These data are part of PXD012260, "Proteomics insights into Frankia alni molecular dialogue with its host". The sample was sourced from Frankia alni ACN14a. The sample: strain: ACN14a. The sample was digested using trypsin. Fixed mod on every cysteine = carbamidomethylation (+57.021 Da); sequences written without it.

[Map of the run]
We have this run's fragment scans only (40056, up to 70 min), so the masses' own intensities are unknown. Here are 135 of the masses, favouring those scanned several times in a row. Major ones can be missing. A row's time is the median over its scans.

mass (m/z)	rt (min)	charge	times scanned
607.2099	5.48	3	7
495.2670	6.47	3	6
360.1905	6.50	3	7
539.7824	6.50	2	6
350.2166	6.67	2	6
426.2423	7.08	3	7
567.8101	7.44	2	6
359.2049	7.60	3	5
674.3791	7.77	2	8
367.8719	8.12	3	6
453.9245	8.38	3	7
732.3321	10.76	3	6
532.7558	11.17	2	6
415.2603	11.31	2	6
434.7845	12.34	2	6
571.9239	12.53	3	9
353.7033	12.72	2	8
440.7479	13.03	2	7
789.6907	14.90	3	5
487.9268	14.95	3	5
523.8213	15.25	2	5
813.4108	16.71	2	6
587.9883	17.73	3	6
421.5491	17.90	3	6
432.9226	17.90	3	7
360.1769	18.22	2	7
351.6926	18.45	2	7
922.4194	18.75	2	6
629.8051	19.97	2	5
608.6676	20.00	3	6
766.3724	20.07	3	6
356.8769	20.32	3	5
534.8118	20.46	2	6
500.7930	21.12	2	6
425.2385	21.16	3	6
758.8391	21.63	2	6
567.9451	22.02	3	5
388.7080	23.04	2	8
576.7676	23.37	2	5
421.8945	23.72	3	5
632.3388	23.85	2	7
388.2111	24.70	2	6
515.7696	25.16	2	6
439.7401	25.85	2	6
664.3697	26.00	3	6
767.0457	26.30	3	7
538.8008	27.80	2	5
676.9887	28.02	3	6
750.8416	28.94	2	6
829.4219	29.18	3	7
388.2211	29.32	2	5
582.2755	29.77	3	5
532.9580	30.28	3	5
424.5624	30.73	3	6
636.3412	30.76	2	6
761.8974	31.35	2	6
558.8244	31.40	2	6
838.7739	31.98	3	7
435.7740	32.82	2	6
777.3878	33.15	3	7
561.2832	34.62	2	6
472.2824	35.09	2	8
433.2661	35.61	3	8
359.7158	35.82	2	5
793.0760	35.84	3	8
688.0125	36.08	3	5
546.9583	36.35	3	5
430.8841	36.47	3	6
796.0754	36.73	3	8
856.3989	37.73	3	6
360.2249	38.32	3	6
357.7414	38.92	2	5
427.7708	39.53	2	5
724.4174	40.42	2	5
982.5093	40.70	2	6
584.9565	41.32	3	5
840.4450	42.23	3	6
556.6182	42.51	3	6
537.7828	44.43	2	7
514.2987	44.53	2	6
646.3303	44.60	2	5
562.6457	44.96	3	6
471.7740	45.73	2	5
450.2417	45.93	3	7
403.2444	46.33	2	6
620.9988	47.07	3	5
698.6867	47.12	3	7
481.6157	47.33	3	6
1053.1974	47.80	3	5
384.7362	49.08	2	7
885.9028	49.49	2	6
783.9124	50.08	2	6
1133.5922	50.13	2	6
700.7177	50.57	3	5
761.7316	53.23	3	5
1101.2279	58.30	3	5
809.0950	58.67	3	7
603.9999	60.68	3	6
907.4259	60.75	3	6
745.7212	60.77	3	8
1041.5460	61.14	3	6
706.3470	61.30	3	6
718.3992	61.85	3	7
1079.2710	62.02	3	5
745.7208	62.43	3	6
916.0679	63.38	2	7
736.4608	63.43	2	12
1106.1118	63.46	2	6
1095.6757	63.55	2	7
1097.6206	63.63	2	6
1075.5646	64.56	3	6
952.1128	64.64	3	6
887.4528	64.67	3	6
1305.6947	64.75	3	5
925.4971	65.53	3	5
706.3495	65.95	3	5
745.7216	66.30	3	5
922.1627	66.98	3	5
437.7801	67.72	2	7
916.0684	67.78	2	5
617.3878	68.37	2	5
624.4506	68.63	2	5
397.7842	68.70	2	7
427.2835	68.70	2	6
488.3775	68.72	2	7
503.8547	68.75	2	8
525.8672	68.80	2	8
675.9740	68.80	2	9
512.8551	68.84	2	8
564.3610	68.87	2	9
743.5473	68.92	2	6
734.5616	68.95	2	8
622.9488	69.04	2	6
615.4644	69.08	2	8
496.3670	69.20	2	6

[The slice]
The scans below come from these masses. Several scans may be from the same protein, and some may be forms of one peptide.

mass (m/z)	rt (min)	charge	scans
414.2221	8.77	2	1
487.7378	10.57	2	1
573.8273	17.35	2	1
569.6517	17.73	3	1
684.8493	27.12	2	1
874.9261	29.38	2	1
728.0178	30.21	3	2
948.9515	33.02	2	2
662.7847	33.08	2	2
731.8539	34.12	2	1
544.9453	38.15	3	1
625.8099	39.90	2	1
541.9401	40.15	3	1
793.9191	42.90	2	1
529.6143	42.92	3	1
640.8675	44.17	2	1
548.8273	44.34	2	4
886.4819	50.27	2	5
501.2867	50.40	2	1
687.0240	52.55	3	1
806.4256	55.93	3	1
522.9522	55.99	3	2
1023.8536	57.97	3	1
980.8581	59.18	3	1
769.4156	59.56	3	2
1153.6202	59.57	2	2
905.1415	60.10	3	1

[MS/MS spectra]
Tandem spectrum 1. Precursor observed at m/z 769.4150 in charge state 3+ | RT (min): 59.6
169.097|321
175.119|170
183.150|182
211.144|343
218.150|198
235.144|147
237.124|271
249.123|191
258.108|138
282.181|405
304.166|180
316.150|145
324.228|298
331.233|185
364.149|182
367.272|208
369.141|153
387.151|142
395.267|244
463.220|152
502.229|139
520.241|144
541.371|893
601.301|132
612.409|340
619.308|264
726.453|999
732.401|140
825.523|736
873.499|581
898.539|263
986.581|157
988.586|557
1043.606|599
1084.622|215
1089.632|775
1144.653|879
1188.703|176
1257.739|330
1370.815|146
Matched peaks: 218.150 y2 +AK; 331.233 y3 +L; 541.371 y5 +PL; 612.409 y6 +A; 726.453 y7 +N; 825.523 y8 +V; 988.586 y9 +Y; 1089.632 y10 +T; 1188.703 y11 +V; 304.166 b3 +GVF; 520.241 b5 +TD; 619.308 b6 +V; 732.401 b7 +I; 502.229 b5-H2O; 601.301 b6-H2O; 169.097 internal AP; 183.150 internal PL-CO; 211.144 internal PL; 249.123 internal FT; 258.108 internal EQ; 282.181 internal APL; 316.150 internal TDV; 324.228 internal PLL; 364.149 internal FTD; 369.141 internal EEQ-H2O; 387.151 internal EEQ; 395.267 internal APLL; 463.220 internal VFTD
Peptide matches:
1) GVFTDVIEEQVTYVNAPLLAK 0.99

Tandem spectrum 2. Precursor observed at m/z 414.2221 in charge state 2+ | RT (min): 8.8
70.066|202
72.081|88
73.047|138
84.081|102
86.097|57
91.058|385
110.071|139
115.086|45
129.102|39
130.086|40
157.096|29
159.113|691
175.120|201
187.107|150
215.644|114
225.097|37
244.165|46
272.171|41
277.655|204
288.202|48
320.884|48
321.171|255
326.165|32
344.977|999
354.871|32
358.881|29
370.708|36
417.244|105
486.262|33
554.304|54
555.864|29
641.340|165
Matched peaks: 175.120 y1 +R; 288.202 y2 +L; 417.244 y3 +E; 554.304 y4 +H; 277.655 y4++; 641.340 y5 +S; 321.171 y5++; 370.708 y6++ +V; 187.107 b2 +SV; 159.113 a2; 225.097 internal SH; 72.081 imm V; 86.097 imm L/I; 110.071 imm H
Peptide matches:
1) SVSHELR 0.99

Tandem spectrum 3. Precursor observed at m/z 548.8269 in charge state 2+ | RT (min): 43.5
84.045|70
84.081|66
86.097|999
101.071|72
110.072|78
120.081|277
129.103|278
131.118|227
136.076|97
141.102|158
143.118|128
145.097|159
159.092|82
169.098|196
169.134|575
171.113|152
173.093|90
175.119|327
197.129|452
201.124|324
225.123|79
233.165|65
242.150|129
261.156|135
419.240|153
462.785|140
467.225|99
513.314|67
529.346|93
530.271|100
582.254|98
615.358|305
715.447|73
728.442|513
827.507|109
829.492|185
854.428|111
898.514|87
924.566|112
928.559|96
Matched peaks: 175.119 y1 +R; 529.346 y5; 715.447 y7 +SV; 829.492 y8 +N; 928.559 y9 +V; 513.314 y10++ +P; 169.098 b2 +AP; 141.102 a2; 242.150 internal GLA; 86.097 imm L/I
Peptide matches:
1) APVNSVLGLAR 0.90

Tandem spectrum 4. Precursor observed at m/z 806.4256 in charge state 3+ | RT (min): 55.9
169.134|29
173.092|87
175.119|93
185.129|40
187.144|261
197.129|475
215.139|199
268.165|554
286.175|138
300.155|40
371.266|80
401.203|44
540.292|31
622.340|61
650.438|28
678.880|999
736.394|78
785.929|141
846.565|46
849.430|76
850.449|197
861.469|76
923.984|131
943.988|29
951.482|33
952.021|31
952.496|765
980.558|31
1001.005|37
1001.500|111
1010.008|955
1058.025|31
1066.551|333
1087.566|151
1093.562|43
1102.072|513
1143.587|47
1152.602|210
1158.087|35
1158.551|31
Matched peaks: 175.119 y1 +R; 540.292 y4 +AFF; 861.469 y7 +AHL; 1087.566 y9 +PE; 622.340 y10++ +R; 678.880 y11++ +I; 736.394 y12++ +D; 785.929 y13++ +V; 850.449 y14++ +E; 923.984 y15++ +F; 952.496 y16++ +G; 1010.008 y17++ +D; 1066.551 y18++ +I; 1102.072 y19++ +A; 1152.602 y20++ +T; 215.139 b2 +IT; 286.175 b3 +A; 943.988 y16-NH3++; 1001.005 y17-H2O++; 1001.500 y17-NH3++; 1058.025 y18-NH3++; 1093.562 y19-NH3++; 1143.587 y20-H2O++; 197.129 b2-H2O; 268.165 b3-H2O; 187.144 a2; 173.092 internal TA; 185.129 internal AI; 300.155 internal AID; 401.203 internal TAID
Peptide matches:
1) ITAIDGFEVDIRPEAHLAFFR 0.99

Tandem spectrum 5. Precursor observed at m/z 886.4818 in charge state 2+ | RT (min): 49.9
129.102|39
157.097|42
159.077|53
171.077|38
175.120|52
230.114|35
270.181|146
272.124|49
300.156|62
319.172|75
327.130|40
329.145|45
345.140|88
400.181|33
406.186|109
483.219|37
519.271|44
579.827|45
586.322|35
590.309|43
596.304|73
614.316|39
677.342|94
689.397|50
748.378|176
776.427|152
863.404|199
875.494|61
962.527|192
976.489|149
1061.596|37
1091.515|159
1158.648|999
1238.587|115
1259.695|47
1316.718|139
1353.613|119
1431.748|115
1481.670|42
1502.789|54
Matched peaks: 175.120 y1 +R; 319.172 y3 +GS; 689.397 y7; 776.427 y8 +S; 875.494 y9 +V; 962.527 y10 +S; 1061.596 y11 +V; 1158.648 y12 +P; 579.827 y12++; 1259.695 y13 +T; 1316.718 y14 +G; 1431.748 y15 +D; 1502.789 y16 +A; 157.097 b2 +GV; 270.181 b3 +L; 614.316 b7; 596.304 b7-H2O; 129.102 a2; 586.322 a7; 159.077 internal GT; 300.156 internal LAD; 345.140 internal ADGT
Peptide matches:
1) GVLADGTPVSVSGTLVGSR 0.99
Another precursor seems to contribute: STTGADFDLDASAIACR [z=2] - 406.186 y3; 519.271 y4; 590.309 y5; 677.342 y6; 748.378 y7; 863.404 y8; 976.489 y9; 1091.515 y10; 1238.587 y11; 1353.613 y12; 1481.670 y14

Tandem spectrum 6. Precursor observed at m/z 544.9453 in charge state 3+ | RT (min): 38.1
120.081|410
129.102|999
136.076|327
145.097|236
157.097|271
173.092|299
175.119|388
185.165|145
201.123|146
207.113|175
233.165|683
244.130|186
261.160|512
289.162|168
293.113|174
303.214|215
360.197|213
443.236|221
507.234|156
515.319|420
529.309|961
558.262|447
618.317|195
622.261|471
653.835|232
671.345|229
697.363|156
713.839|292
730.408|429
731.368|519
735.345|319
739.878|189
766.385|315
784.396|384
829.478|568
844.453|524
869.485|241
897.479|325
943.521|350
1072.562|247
Matched peaks: 175.119 y1 +R; 289.162 y3 +GG; 360.197 y4 +A; 507.234 y5 +M[Oxidation]; 622.261 y6 +D; 735.345 y7 +L; 697.363 b7; 784.396 b8 +S; 897.479 b9 +L; 443.236 y5-CH4SO; 558.262 y6-CH4SO; 671.345 y7-CH4SO; 766.385 b8-H2O; 869.485 a9
Peptide matches:
1) TDRPGGISLLDM[Oxidation]AGGR as its M+1 isotope 0.99

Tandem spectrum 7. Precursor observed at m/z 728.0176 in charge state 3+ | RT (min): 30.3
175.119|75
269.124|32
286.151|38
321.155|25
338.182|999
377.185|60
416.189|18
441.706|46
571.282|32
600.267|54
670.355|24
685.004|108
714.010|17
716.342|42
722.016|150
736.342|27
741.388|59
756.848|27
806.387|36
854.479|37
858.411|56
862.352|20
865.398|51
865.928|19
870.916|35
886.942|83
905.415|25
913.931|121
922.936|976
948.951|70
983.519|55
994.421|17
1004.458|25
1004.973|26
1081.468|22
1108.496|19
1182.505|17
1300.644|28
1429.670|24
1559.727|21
Matched peaks: 175.119 y1 +R; 338.182 y2 +Y; 377.185 y6++; 441.706 y7++ +E; 600.267 y10++ +TSE; 756.848 y13++ +ALE; 806.387 y14++ +V; 870.916 y15++ +E; 948.951 y17++ +GV; 685.004 y18+++ +R; 286.151 b2 +ER; 571.282 b5 +GVE; 670.355 b6 +V; 741.388 b7 +A; 854.479 b8 +L; 983.519 b9 +E; 1300.644 b12 +TSE; 1429.670 b13 +E; 922.936 b17++; 1004.458 b18++ +Y; 321.155 y2-NH3; 736.342 y6-NH3; 994.421 y8-NH3; 1182.505 y10-NH3; 269.124 b2-NH3; 913.931 b17-H2O++; 722.016 prec-H2O+++; 416.189 internal GSRD
Peptide matches:
1) ERGVEVALETSEEGSRDYR 0.99

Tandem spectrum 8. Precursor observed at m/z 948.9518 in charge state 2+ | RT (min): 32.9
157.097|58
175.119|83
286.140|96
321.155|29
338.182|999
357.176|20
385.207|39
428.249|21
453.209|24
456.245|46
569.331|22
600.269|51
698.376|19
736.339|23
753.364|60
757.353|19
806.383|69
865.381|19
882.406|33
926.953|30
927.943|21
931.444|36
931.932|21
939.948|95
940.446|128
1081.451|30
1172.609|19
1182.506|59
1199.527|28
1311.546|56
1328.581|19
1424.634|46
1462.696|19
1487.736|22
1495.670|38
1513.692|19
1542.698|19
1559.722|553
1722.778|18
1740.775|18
Against scan 7, this peptide measures about 285.14 Da lighter. The peaks in common include scan 7's y1, y2, y10++ and y14++. Shifted by that mass: scan 7's b5 to 286.140 (b3 here), b6 to 385.207 (b4 here), b7 to 456.245 (b5 here), b8 to 569.331 (b6 here), b9 to 698.376 (b7 here).
Matched peaks: 175.119 y1 +R; 338.182 y2 +Y; 453.209 y3 +D; 753.364 y6 +GSR; 882.406 y7 +E; 1199.527 y10 +TSE; 600.269 y10++; 1328.581 y11 +E; 806.383 y14++ +VAL; 157.097 b2 +GV; 286.140 b3 +E; 385.207 b4 +V; 456.245 b5 +A; 569.331 b6 +L; 698.376 b7 +E; 1559.722 b15; 1722.778 b16 +Y; 321.155 y2-NH3; 736.339 y6-NH3; 865.381 y7-NH3; 1081.451 y9-NH3; 1182.506 y10-NH3; 1311.546 y11-NH3; 1424.634 y12-NH3; 1495.670 y13-NH3; 1542.698 b15-NH3; 428.249 a5; 939.948 prec-H2O++; 940.446 prec-NH3++
Peptide matches:
1) GVEVALETSEEGSRDYR 0.99

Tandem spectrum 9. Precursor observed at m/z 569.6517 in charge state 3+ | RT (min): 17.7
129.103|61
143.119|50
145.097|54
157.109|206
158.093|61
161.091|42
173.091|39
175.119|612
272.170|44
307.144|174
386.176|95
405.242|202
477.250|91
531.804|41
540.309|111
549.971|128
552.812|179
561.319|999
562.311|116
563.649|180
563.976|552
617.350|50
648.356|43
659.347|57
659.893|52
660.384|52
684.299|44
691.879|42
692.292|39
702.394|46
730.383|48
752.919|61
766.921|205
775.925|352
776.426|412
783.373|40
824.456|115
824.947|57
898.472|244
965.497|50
Matched peaks: 175.119 y1 +R; 659.347 y7; 730.383 y8 +A; 898.472 y10 +PA; 648.356 y14++; 691.879 y15++ +S; 775.925 y17++ +PA; 405.242 b8++; 617.350 b14++; 702.394 b16++ +LG; 766.921 b17++ +E; 157.109 y1-H2O; 158.093 y1-NH3; 563.649 prec-H2O+++; 563.976 prec-NH3+++; 776.426 y17++ iso1
Peptide matches:
1) RPASAVARPAAAGGLGER 0.99

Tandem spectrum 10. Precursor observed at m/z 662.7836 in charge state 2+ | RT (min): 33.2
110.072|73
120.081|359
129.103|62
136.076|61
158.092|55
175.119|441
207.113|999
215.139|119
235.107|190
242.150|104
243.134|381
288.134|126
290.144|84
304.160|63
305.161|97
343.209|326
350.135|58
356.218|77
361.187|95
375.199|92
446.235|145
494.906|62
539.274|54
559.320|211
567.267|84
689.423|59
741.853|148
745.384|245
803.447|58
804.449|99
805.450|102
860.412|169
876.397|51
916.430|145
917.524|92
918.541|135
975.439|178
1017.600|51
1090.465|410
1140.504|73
Matched peaks: 175.119 y1 +R; 304.160 y2 +E; 375.199 y3 +A; 446.235 y4 +A; 559.320 y5 +L; 745.384 y7 +GE; 860.412 y8 +D; 975.439 y9 +D; 1090.465 y10 +D; 235.107 b2 +SF; 350.135 b3 +D; 158.092 y1-NH3; 207.113 a2; 215.139 internal EL-CO; 243.134 internal EL; 120.081 imm F
Peptide matches:
1) SFDDDGELAAER 0.99

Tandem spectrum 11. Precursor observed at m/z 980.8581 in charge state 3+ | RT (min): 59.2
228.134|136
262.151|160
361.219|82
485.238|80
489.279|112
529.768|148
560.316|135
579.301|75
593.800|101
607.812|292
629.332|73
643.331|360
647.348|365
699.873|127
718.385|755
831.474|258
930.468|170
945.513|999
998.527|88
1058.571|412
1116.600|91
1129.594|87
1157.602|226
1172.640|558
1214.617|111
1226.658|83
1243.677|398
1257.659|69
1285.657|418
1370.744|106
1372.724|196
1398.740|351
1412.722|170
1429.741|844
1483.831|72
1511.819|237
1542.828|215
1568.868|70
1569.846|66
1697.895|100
Matched peaks: 262.151 y2 +SR; 361.219 y3 +V; 489.279 y4 +Q; 560.316 y5 +A; 647.348 y6 +S; 718.385 y7 +A; 831.474 y8 +I; 945.513 y9 +N; 1172.640 y11 +NI; 1243.677 y12 +A; 1372.724 y13 +E; 1429.741 y14 +G; 1542.828 y15 +L; 930.468 b8; 529.768 b10++ +GA; 1157.602 b11 +V; 579.301 b11++; 1214.617 b12 +G; 607.812 b12++; 1285.657 b13 +A; 643.331 b13++; 1398.740 b14 +L; 699.873 b14++; 1511.819 b15 +L; 1697.895 b17 +GE; 998.527 b20++ +ANI; 629.332 y6-H2O; 1412.722 y14-NH3; 1129.594 a11; 1257.659 a13; 1370.744 a14; 1483.831 a15; 228.134 internal NI
Peptide matches:
1) YEDRPGIVGAVGALLGEANINIASAQVSR 0.99

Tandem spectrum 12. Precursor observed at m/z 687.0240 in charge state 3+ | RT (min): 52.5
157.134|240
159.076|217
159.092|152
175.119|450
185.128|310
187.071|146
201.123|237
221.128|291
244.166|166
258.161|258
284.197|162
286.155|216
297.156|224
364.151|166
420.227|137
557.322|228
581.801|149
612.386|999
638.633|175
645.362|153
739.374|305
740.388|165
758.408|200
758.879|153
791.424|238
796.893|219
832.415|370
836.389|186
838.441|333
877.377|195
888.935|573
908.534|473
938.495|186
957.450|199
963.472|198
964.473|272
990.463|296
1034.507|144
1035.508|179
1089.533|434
Matched peaks: 175.119 y1 +R; 645.362 y5; 159.076 b2 +GT; 836.389 b9; 990.463 b11 +PG
Peptide matches:
1) GTHPAGSVEPGPDVLLDELR 0.70
2) TATNAYGVLSGDPAQPLLNR as its M+1 isotope 0.05
More than one sequence is compatible with the scan.

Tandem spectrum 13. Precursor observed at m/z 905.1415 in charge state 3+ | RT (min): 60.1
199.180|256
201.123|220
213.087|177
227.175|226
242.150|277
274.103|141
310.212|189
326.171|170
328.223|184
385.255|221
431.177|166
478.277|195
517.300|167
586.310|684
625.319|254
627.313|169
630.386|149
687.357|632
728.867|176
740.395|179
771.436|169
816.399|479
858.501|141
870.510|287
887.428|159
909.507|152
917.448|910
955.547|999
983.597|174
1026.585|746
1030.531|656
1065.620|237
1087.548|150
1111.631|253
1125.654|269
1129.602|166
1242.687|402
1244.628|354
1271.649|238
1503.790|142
Matched peaks: 517.300 y5; 630.386 y6 +L; 858.501 y8 +DI; 955.547 y9 +P; 478.277 y9++; 1026.585 y10 +A; 1125.654 y11 +V; 242.150 b2 +IQ; 627.313 b7; 740.395 b8 +L; 887.428 b9 +M[Oxidation]; 1087.548 b11 +SL; 201.123 y2-NH3; 326.171 internal PDI; 431.177 internal SLDD; 625.319 internal PDILAD
Peptide matches:
1) IQAGGEALM[Oxidation]SLSLDDAVAPDILADIAK 0.90
Another precursor seems to contribute: LITIAGDGSVASADVVDVLTETPAGWR [z=3] - 227.175 b2; 328.223 b3; 586.310 y5; 687.357 y6; 816.399 y7; 917.448 y8; 1030.531 y9; 1129.602 y10; 1244.628 y11; 1271.649 b14

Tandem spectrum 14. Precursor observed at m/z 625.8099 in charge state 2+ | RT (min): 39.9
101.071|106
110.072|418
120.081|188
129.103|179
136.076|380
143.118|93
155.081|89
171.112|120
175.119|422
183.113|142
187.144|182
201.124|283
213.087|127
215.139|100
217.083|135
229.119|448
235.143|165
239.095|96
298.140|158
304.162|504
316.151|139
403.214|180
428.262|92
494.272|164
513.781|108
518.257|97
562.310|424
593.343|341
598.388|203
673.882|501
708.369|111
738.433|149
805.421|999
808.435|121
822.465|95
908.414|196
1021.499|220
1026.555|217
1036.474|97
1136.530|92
Matched peaks: 175.119 y1 +R; 494.272 y4 +FTA; 593.343 y5 +V; 708.369 y6 +D; 805.421 y7 +P; 403.214 y7++; 1021.499 y9 +SE; 1136.530 y10 +D; 229.119 b2 +LD; 316.151 b3 +S; 298.140 b3-H2O; 201.124 a2; 213.087 internal PD; 217.083 internal SE; 120.081 imm F
Peptide matches:
1) LDSEPDVFTAR as its M+1 isotope 0.99

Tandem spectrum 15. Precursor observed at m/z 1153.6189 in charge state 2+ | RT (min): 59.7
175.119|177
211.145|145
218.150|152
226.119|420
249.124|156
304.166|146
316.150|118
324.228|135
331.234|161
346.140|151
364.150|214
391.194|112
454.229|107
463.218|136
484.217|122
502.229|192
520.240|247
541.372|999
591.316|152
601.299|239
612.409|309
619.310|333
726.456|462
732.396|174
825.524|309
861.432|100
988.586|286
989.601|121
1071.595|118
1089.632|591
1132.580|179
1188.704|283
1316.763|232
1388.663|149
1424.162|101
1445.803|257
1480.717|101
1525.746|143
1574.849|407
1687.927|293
The same neutral mass as scan 1, at another charge and at about the same time. The peaks in common include scan 1's y3, y5, y6, y7, y8, y9, y10 and y11.
Matched peaks: 218.150 y2 +AK; 331.234 y3 +L; 541.372 y5 +PL; 612.409 y6 +A; 726.456 y7 +N; 825.524 y8 +V; 988.586 y9 +Y; 1089.632 y10 +T; 1188.704 y11 +V; 1316.763 y12 +Q; 1445.803 y13 +E; 1574.849 y14 +E; 1687.927 y15 +I; 304.166 b3 +GVF; 520.240 b5 +TD; 619.310 b6 +V; 732.396 b7 +I; 861.432 b8 +E; 502.229 b5-H2O; 601.299 b6-H2O; 591.316 a6; 211.145 internal PL; 249.124 internal FT; 316.150 internal TDV; 324.228 internal PLL; 346.140 internal FTD-H2O; 364.150 internal FTD; 463.218 internal VFTD
Peptide matches:
1) GVFTDVIEEQVTYVNAPLLAK 0.99

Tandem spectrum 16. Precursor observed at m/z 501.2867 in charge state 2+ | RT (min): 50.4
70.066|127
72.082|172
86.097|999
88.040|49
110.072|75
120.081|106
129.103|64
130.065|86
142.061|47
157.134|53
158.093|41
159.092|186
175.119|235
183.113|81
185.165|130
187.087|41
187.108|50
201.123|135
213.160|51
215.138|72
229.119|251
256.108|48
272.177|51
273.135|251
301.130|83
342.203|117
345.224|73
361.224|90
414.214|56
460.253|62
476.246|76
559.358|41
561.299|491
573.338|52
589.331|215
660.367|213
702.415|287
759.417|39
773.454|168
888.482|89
Matched peaks: 175.119 y1 +R; 345.224 y3 +LG; 561.299 y5 +SE; 660.367 y6 +V; 773.454 y7 +L; 888.482 y8 +D; 229.119 b2 +LD; 342.203 b3 +L; 158.093 y1-NH3; 201.123 a2; 185.165 internal LV-CO; 187.108 internal VS; 213.160 internal LV; 72.082 imm V; 86.097 imm L/I; 88.040 imm D
Peptide matches:
1) LDLVSELGR 0.99

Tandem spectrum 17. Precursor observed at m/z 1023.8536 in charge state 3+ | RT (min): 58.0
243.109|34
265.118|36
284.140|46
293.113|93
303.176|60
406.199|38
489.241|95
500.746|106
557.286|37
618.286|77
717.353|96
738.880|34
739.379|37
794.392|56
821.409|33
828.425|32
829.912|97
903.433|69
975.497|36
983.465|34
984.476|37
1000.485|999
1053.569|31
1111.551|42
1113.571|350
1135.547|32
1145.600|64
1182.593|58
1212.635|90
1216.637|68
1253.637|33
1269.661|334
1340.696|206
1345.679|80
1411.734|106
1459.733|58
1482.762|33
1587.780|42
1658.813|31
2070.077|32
Matched peaks: 303.176 y3 +GAR; 489.241 y5 +GE; 618.286 y6 +E; 717.353 y7 +V; 903.433 y8 +W; 1000.485 y9 +P; 500.746 y9++; 1113.571 y10 +L; 557.286 y10++; 1212.635 y11 +V; 1269.661 y12 +G; 1340.696 y13 +A; 1411.734 y14 +A; 1482.762 y15 +A; 293.113 b2 +YE; 406.199 b3 +L; 828.425 b7; 975.497 b8 +F; 1145.600 b10 +GL; 1216.637 b11 +A; 1345.679 b12 +E; 1459.733 b14 +GG; 1587.780 b15 +Q; 794.392 b15++; 1658.813 b16 +A; 829.912 b16++; 2070.077 b21; 983.465 y9-NH3; 265.118 a2; 243.109 internal GGQ; 284.140 internal PW; 984.476 y9-NH3 iso1
Peptide matches:
1) YELATLHFGLAEGGQAAAGVLPWVEGEGAR 0.99

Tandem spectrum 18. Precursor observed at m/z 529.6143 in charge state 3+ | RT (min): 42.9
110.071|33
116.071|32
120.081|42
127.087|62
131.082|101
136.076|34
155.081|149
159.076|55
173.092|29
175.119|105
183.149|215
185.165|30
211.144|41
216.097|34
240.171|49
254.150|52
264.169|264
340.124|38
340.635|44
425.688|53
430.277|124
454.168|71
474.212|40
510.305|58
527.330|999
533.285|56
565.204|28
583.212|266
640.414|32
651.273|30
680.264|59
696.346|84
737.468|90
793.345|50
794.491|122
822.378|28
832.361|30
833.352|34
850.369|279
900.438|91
Matched peaks: 175.119 y1 +R; 430.277 y4 +GVV; 527.330 y5 +P; 264.169 y5++; 640.414 y6 +I; 737.468 y7 +P; 794.491 y8 +G; 340.124 b3 +DSH; 454.168 b4 +N; 583.212 b5 +E; 680.264 b6 +P; 340.635 b6++; 793.345 b7 +L; 850.369 b8 +G; 425.688 b8++; 474.212 b9++ +P; 510.305 y5-NH3; 565.204 b5-H2O; 832.361 b8-H2O; 822.378 a8; 127.087 internal GP-CO; 155.081 internal GP; 183.149 internal PL-CO; 211.144 internal PL; 254.150 internal PGV; 110.071 imm H
Peptide matches:
1) DSHNEPLGPIPGVVR 0.99
Another precursor seems to contribute: SAGFYWATR [z=2] - 159.076 b2; 216.097 b3; 533.285 y4; 696.346 y5; 900.438 y7

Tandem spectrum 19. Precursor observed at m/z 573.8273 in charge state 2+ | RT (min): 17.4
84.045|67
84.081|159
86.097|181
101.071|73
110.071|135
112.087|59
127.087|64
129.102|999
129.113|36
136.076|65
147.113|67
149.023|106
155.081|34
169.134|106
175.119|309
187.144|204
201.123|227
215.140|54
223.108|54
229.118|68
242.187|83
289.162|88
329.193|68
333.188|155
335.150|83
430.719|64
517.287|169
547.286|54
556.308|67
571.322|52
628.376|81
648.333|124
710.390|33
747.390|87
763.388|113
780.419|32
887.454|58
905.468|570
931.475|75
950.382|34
Matched peaks: 175.119 y1 +R; 333.188 y3 +TG; 547.286 y5 +VD; 648.333 y6 +T; 905.468 y9 +GTV; 517.287 y10++ +K; 242.187 b2 +LK; 887.454 y9-H2O; 84.081 imm K-NH3; 86.097 imm L/I; 112.087 imm R-NH3; 129.113 imm R
Peptide matches:
1) LKGTVTVDTGR 0.99

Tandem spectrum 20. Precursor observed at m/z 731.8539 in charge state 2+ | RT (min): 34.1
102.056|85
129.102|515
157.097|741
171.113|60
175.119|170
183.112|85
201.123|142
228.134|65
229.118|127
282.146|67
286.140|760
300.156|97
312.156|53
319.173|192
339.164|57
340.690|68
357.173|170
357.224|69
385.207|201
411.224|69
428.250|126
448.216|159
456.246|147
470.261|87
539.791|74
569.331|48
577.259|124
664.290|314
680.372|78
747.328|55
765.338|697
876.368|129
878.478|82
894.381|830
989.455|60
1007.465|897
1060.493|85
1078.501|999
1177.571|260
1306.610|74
Compared with scan 8, this peptide measures about 434.20 Da lighter. Shared peaks include that scan's b2, b3, b4, b5, b6 and y1. Shifted by that mass: scan 8's y6 to 319.173 (y3 here), y7 to 448.216 (y4 here), y10 to 765.338 (y7 here), y11 to 894.381 (y8 here).
Matched peaks: 175.119 y1 +R; 319.173 y3 +GS; 448.216 y4 +E; 577.259 y5 +E; 664.290 y6 +S; 765.338 y7 +T; 894.381 y8 +E; 1007.465 y9 +L; 1078.501 y10 +A; 1177.571 y11 +V; 1306.610 y12 +E; 157.097 b2 +GV; 286.140 b3 +E; 385.207 b4 +V; 456.246 b5 +A; 569.331 b6 +L; 747.328 y7-H2O; 876.368 y8-H2O; 989.455 y9-H2O; 1060.493 y10-H2O; 129.102 a2; 428.250 a5; 171.113 internal VA; 201.123 internal VE-CO; 229.118 internal VE; 282.146 internal EVA-H2O; 300.156 internal EVA; 102.056 imm E
Peptide matches:
1) GVEVALETSEEGSR 0.99

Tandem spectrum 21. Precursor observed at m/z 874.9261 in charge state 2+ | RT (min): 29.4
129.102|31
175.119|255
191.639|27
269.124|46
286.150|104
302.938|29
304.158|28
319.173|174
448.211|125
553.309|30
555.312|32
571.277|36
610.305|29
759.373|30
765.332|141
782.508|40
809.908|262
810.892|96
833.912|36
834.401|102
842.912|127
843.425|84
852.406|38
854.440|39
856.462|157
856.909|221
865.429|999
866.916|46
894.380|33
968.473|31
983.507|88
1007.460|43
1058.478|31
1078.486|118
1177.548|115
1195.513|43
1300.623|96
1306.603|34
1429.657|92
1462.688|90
Matched peaks: 175.119 y1 +R; 319.173 y3 +GS; 448.211 y4 +E; 765.332 y7 +TSE; 894.380 y8 +E; 1007.460 y9 +L; 1078.486 y10 +A; 1177.548 y11 +V; 1306.603 y12 +E; 1462.688 y14 +GV; 809.908 y15++ +R; 286.150 b2 +ER; 571.277 b5 +GVE; 983.507 b9; 1300.623 b12 +TSE; 1429.657 b13 +E; 269.124 b2-NH3; 865.429 prec-H2O++
Peptide matches:
1) ERGVEVALETSEEGSR as its M+1 isotope 0.99

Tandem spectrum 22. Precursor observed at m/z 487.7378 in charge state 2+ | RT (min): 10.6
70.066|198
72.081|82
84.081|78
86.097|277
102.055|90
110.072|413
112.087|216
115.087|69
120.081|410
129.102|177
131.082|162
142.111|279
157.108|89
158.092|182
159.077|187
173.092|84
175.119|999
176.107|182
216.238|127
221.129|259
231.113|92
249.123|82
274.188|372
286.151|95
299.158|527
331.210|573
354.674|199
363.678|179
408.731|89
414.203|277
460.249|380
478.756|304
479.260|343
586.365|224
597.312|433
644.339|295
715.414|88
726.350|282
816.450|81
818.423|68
Matched peaks: 175.119 y1 +R; 274.188 y2 +V; 460.249 y4 +GE; 597.312 y5 +H; 299.158 y5++; 726.350 y6 +E; 363.678 y6++; 414.203 y7++ +T; 249.123 b2 +FT; 157.108 y1-H2O; 158.092 y1-NH3; 354.674 y6-H2O++; 231.113 b2-H2O; 221.129 a2; 72.081 imm V; 102.055 imm E; 110.072 imm H; 112.087 imm R-NH3; 120.081 imm F
Peptide matches:
1) FTEHGEVR 0.99

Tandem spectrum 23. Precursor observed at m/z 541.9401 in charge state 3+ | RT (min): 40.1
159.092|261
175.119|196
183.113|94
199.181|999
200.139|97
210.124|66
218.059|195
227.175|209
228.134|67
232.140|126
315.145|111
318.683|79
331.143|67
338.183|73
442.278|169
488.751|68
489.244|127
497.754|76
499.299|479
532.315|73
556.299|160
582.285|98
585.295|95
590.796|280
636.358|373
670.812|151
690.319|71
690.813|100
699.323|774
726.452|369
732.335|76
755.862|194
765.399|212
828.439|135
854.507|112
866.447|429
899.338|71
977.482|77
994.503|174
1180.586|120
Matched peaks: 175.119 y1 +R; 232.140 y2 +G; 442.278 y4 +PL; 499.299 y5 +G; 636.358 y6 +H; 318.683 y6++; 765.399 y7 +E; 866.447 y8 +T; 994.503 y9 +Q; 497.754 y9++; 1180.586 y10 +W; 590.796 y10++; 670.812 y11++ +C; 699.323 y12++ +G; 755.862 y13++ +L; 227.175 b2 +LL; 977.482 y9-NH3; 488.751 y9-H2O++; 489.244 y9-NH3++; 582.285 y10-NH3++; 690.319 y12-H2O++; 690.813 y12-NH3++; 199.181 a2; 218.059 internal GC; 315.145 internal WQ; 331.143 internal LGC; 159.092 imm W
Peptide matches:
1) LLGCWQTEHGPLGR 0.99

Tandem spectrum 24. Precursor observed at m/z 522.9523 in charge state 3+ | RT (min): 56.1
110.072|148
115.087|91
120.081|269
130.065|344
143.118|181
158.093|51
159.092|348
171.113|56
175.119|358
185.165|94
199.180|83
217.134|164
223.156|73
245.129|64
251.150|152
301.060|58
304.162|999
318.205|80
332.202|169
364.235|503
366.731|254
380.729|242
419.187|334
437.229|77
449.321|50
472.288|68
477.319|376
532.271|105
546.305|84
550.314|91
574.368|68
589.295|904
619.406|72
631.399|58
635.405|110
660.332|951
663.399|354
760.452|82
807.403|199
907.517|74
Matched peaks: 175.119 y1 +R; 304.162 y2 +E; 419.187 y3 +D; 532.271 y4 +L; 589.295 y5 +G; 660.332 y6 +A; 807.403 y7 +F; 364.235 b3 +IIH; 477.319 b4 +I; 663.399 b5 +W; 332.202 b5++; 760.452 b6 +P; 380.729 b6++; 907.517 b7 +F; 158.093 y1-NH3; 199.180 a2; 449.321 a4; 635.405 a5; 143.118 internal GL-CO; 171.113 internal GL; 217.134 internal PF-CO; 223.156 internal IH-CO; 245.129 internal PF; 251.150 internal IH; 437.229 internal HIW; 550.314 internal IHIW; 110.072 imm H; 120.081 imm F; 159.092 imm W
Peptide matches:
1) IIHIWPFAGLDER 0.99

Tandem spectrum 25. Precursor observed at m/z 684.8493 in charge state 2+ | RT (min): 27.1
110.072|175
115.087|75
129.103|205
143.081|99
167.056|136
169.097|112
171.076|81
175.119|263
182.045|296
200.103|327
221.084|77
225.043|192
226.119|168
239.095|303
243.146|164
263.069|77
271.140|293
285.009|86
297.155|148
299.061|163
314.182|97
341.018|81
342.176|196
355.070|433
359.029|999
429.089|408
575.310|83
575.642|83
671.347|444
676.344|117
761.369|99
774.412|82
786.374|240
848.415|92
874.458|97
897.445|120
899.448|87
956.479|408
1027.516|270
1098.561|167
Matched peaks: 175.119 y1 +R; 671.347 y6; 786.374 y7 +D; 956.479 y9 +GL; 1027.516 y10 +A; 1098.561 y11 +A; 143.081 b2 +AA; 200.103 b3 +G; 271.140 b4 +A; 342.176 b5 +A; 115.087 a2; 243.146 a4; 314.182 a5
Peptide matches:
1) AAGAAAGLDGPDQVR 0.99

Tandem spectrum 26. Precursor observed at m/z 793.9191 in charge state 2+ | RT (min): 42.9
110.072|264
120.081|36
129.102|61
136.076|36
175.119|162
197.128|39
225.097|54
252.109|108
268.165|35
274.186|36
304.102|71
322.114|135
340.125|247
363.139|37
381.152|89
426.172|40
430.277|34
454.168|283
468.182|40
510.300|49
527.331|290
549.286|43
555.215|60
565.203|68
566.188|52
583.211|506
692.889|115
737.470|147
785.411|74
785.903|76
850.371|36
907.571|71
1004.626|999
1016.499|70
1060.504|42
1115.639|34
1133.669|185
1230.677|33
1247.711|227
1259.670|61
The same neutral mass as scan 18, in a different charge state and at about the same time. The peaks in common include that scan's b3, b4, b5, b8, y1, y4, y5 and y7.
Matched peaks: 175.119 y1 +R; 274.186 y2 +V; 430.277 y4 +GV; 527.331 y5 +P; 737.470 y7 +PI; 907.571 y9 +LG; 1004.626 y10 +P; 1133.669 y11 +E; 1247.711 y12 +N; 692.889 y13++ +H; 340.125 b3 +DSH; 454.168 b4 +N; 583.211 b5 +E; 850.371 b8 +PLG; 1060.504 b10 +PI; 510.300 y5-NH3; 1230.677 y12-NH3; 322.114 b3-H2O; 565.203 b5-H2O; 566.188 b5-NH3; 426.172 a4; 555.215 a5; 785.411 prec-NH3++; 225.097 internal SH; 252.109 internal HN; 268.165 internal PLG; 363.139 internal HNE-H2O; 381.152 internal HNE; 468.182 internal SHNE; 110.072 imm H
Peptide matches:
1) DSHNEPLGPIPGVVR 0.99

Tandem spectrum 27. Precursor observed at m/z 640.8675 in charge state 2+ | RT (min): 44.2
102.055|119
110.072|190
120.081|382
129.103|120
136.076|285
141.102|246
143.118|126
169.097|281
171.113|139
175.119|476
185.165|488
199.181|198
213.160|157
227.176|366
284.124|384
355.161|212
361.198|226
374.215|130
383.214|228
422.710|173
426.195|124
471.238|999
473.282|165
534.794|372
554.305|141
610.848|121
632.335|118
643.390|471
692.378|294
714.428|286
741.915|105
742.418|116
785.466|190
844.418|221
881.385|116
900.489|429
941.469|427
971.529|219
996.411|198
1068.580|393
Matched peaks: 175.119 y1 +R; 374.215 y4 +AAG; 473.282 y5 +V; 643.390 y7 +GL; 714.428 y8 +A; 785.466 y9 +A; 900.489 y10 +D; 971.529 y11 +A; 1068.580 y12 +P; 534.794 y12++; 213.160 b2 +VI; 185.165 a2; 284.124 internal PAD; 355.161 internal PADA; 426.195 internal PADAA
Peptide matches:
1) VIPADAAGLVAAGR 0.99

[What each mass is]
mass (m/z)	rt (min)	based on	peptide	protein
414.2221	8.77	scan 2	SVSHELR	histidine kinase (Q0RR81)
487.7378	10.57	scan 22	FTEHGEVR	histidine kinase (Q0RR81)
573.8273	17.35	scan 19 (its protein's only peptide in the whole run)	LKGTVTVDTGR	CobW C-terminal domain-containing protein (Q0RU00) (rests on one peptide)
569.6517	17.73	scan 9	RPASAVARPAAAGGLGER	Uncharacterized protein (Q0RRL3)
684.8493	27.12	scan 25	AAGAAAGLDGPDQVR	histidine kinase (Q0RR81)
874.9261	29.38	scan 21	ERGVEVALETSEEGSR as its M+1 isotope	serA
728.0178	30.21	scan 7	ERGVEVALETSEEGSRDYR	serA
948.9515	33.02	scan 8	GVEVALETSEEGSRDYR	serA
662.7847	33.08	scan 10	SFDDDGELAAER	NIPSNAP domain-containing protein (Q0RTM3)
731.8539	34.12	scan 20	GVEVALETSEEGSR	serA
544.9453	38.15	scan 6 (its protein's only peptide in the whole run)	TDRPGGISLLDM[Oxidation]AGGR as its M+1 isotope	Lipoprotein (Q0RUH4) (rests on one peptide)
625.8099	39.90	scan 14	LDSEPDVFTAR as its M+1 isotope	histidine kinase (Q0RR81)
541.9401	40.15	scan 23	LLGCWQTEHGPLGR	NIPSNAP domain-containing protein (Q0RTM3)
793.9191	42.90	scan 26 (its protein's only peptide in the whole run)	DSHNEPLGPIPGVVR	Lipoprotein (Q0RUH4) (rests on one peptide)
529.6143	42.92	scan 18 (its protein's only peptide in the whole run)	DSHNEPLGPIPGVVR	Lipoprotein (Q0RUH4) (rests on one peptide)
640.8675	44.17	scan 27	VIPADAAGLVAAGR	histidine kinase (Q0RR81)
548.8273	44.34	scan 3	APVNSVLGLAR	histidine kinase (Q0RR81)
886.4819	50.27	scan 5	GVLADGTPVSVSGTLVGSR	serA
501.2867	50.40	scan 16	LDLVSELGR	histidine kinase (Q0RR81)
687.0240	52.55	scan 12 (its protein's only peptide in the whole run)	GTHPAGSVEPGPDVLLDELR (uncertain)	Uncharacterized protein (Q70Z08), if the peptide is right (rests on one peptide)
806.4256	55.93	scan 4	ITAIDGFEVDIRPEAHLAFFR	serA
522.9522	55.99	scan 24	IIHIWPFAGLDER	NIPSNAP domain-containing protein (Q0RTM3)
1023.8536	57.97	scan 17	YELATLHFGLAEGGQAAAGVLPWVEGEGAR	NIPSNAP domain-containing protein (Q0RTM3)
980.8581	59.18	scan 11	YEDRPGIVGAVGALLGEANINIASAQVSR	serA
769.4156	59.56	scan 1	GVFTDVIEEQVTYVNAPLLAK	serA
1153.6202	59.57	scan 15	GVFTDVIEEQVTYVNAPLLAK	serA
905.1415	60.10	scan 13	IQAGGEALM[Oxidation]SLSLDDAVAPDILADIAK	serA

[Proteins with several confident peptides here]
- Scans 1, 4, 5, 7, 8, 11, 13, 15, 20 and 21: 9 peptides of D-3-phosphoglycerate dehydrogenase (serA, Q0RDI9). These scans cover residues 370-409, 416-434 and 439-515 of its 530 residues.
- Scans 2, 3, 14, 16, 22, 25 and 27: 7 peptides of histidine kinase (FRAAL1279, Q0RR81). These scans cover residues 18-28, 33-47, 86-99, 250-267, 376-383 and 451-459 of its 618 residues.
- Scans 6, 18 and 26: 2 peptides of Lipoprotein (FRAAL0083, Q0RUH4). These scans cover residues 98-113 and 133-147 of its 187 residues.
- Scans 10, 17, 23 and 24: 4 peptides of NIPSNAP domain-containing protein (FRAAL0400, Q0RTM3). These scans cover residues 22-51, 54-67, 73-84 and 173-185 of its 224 residues.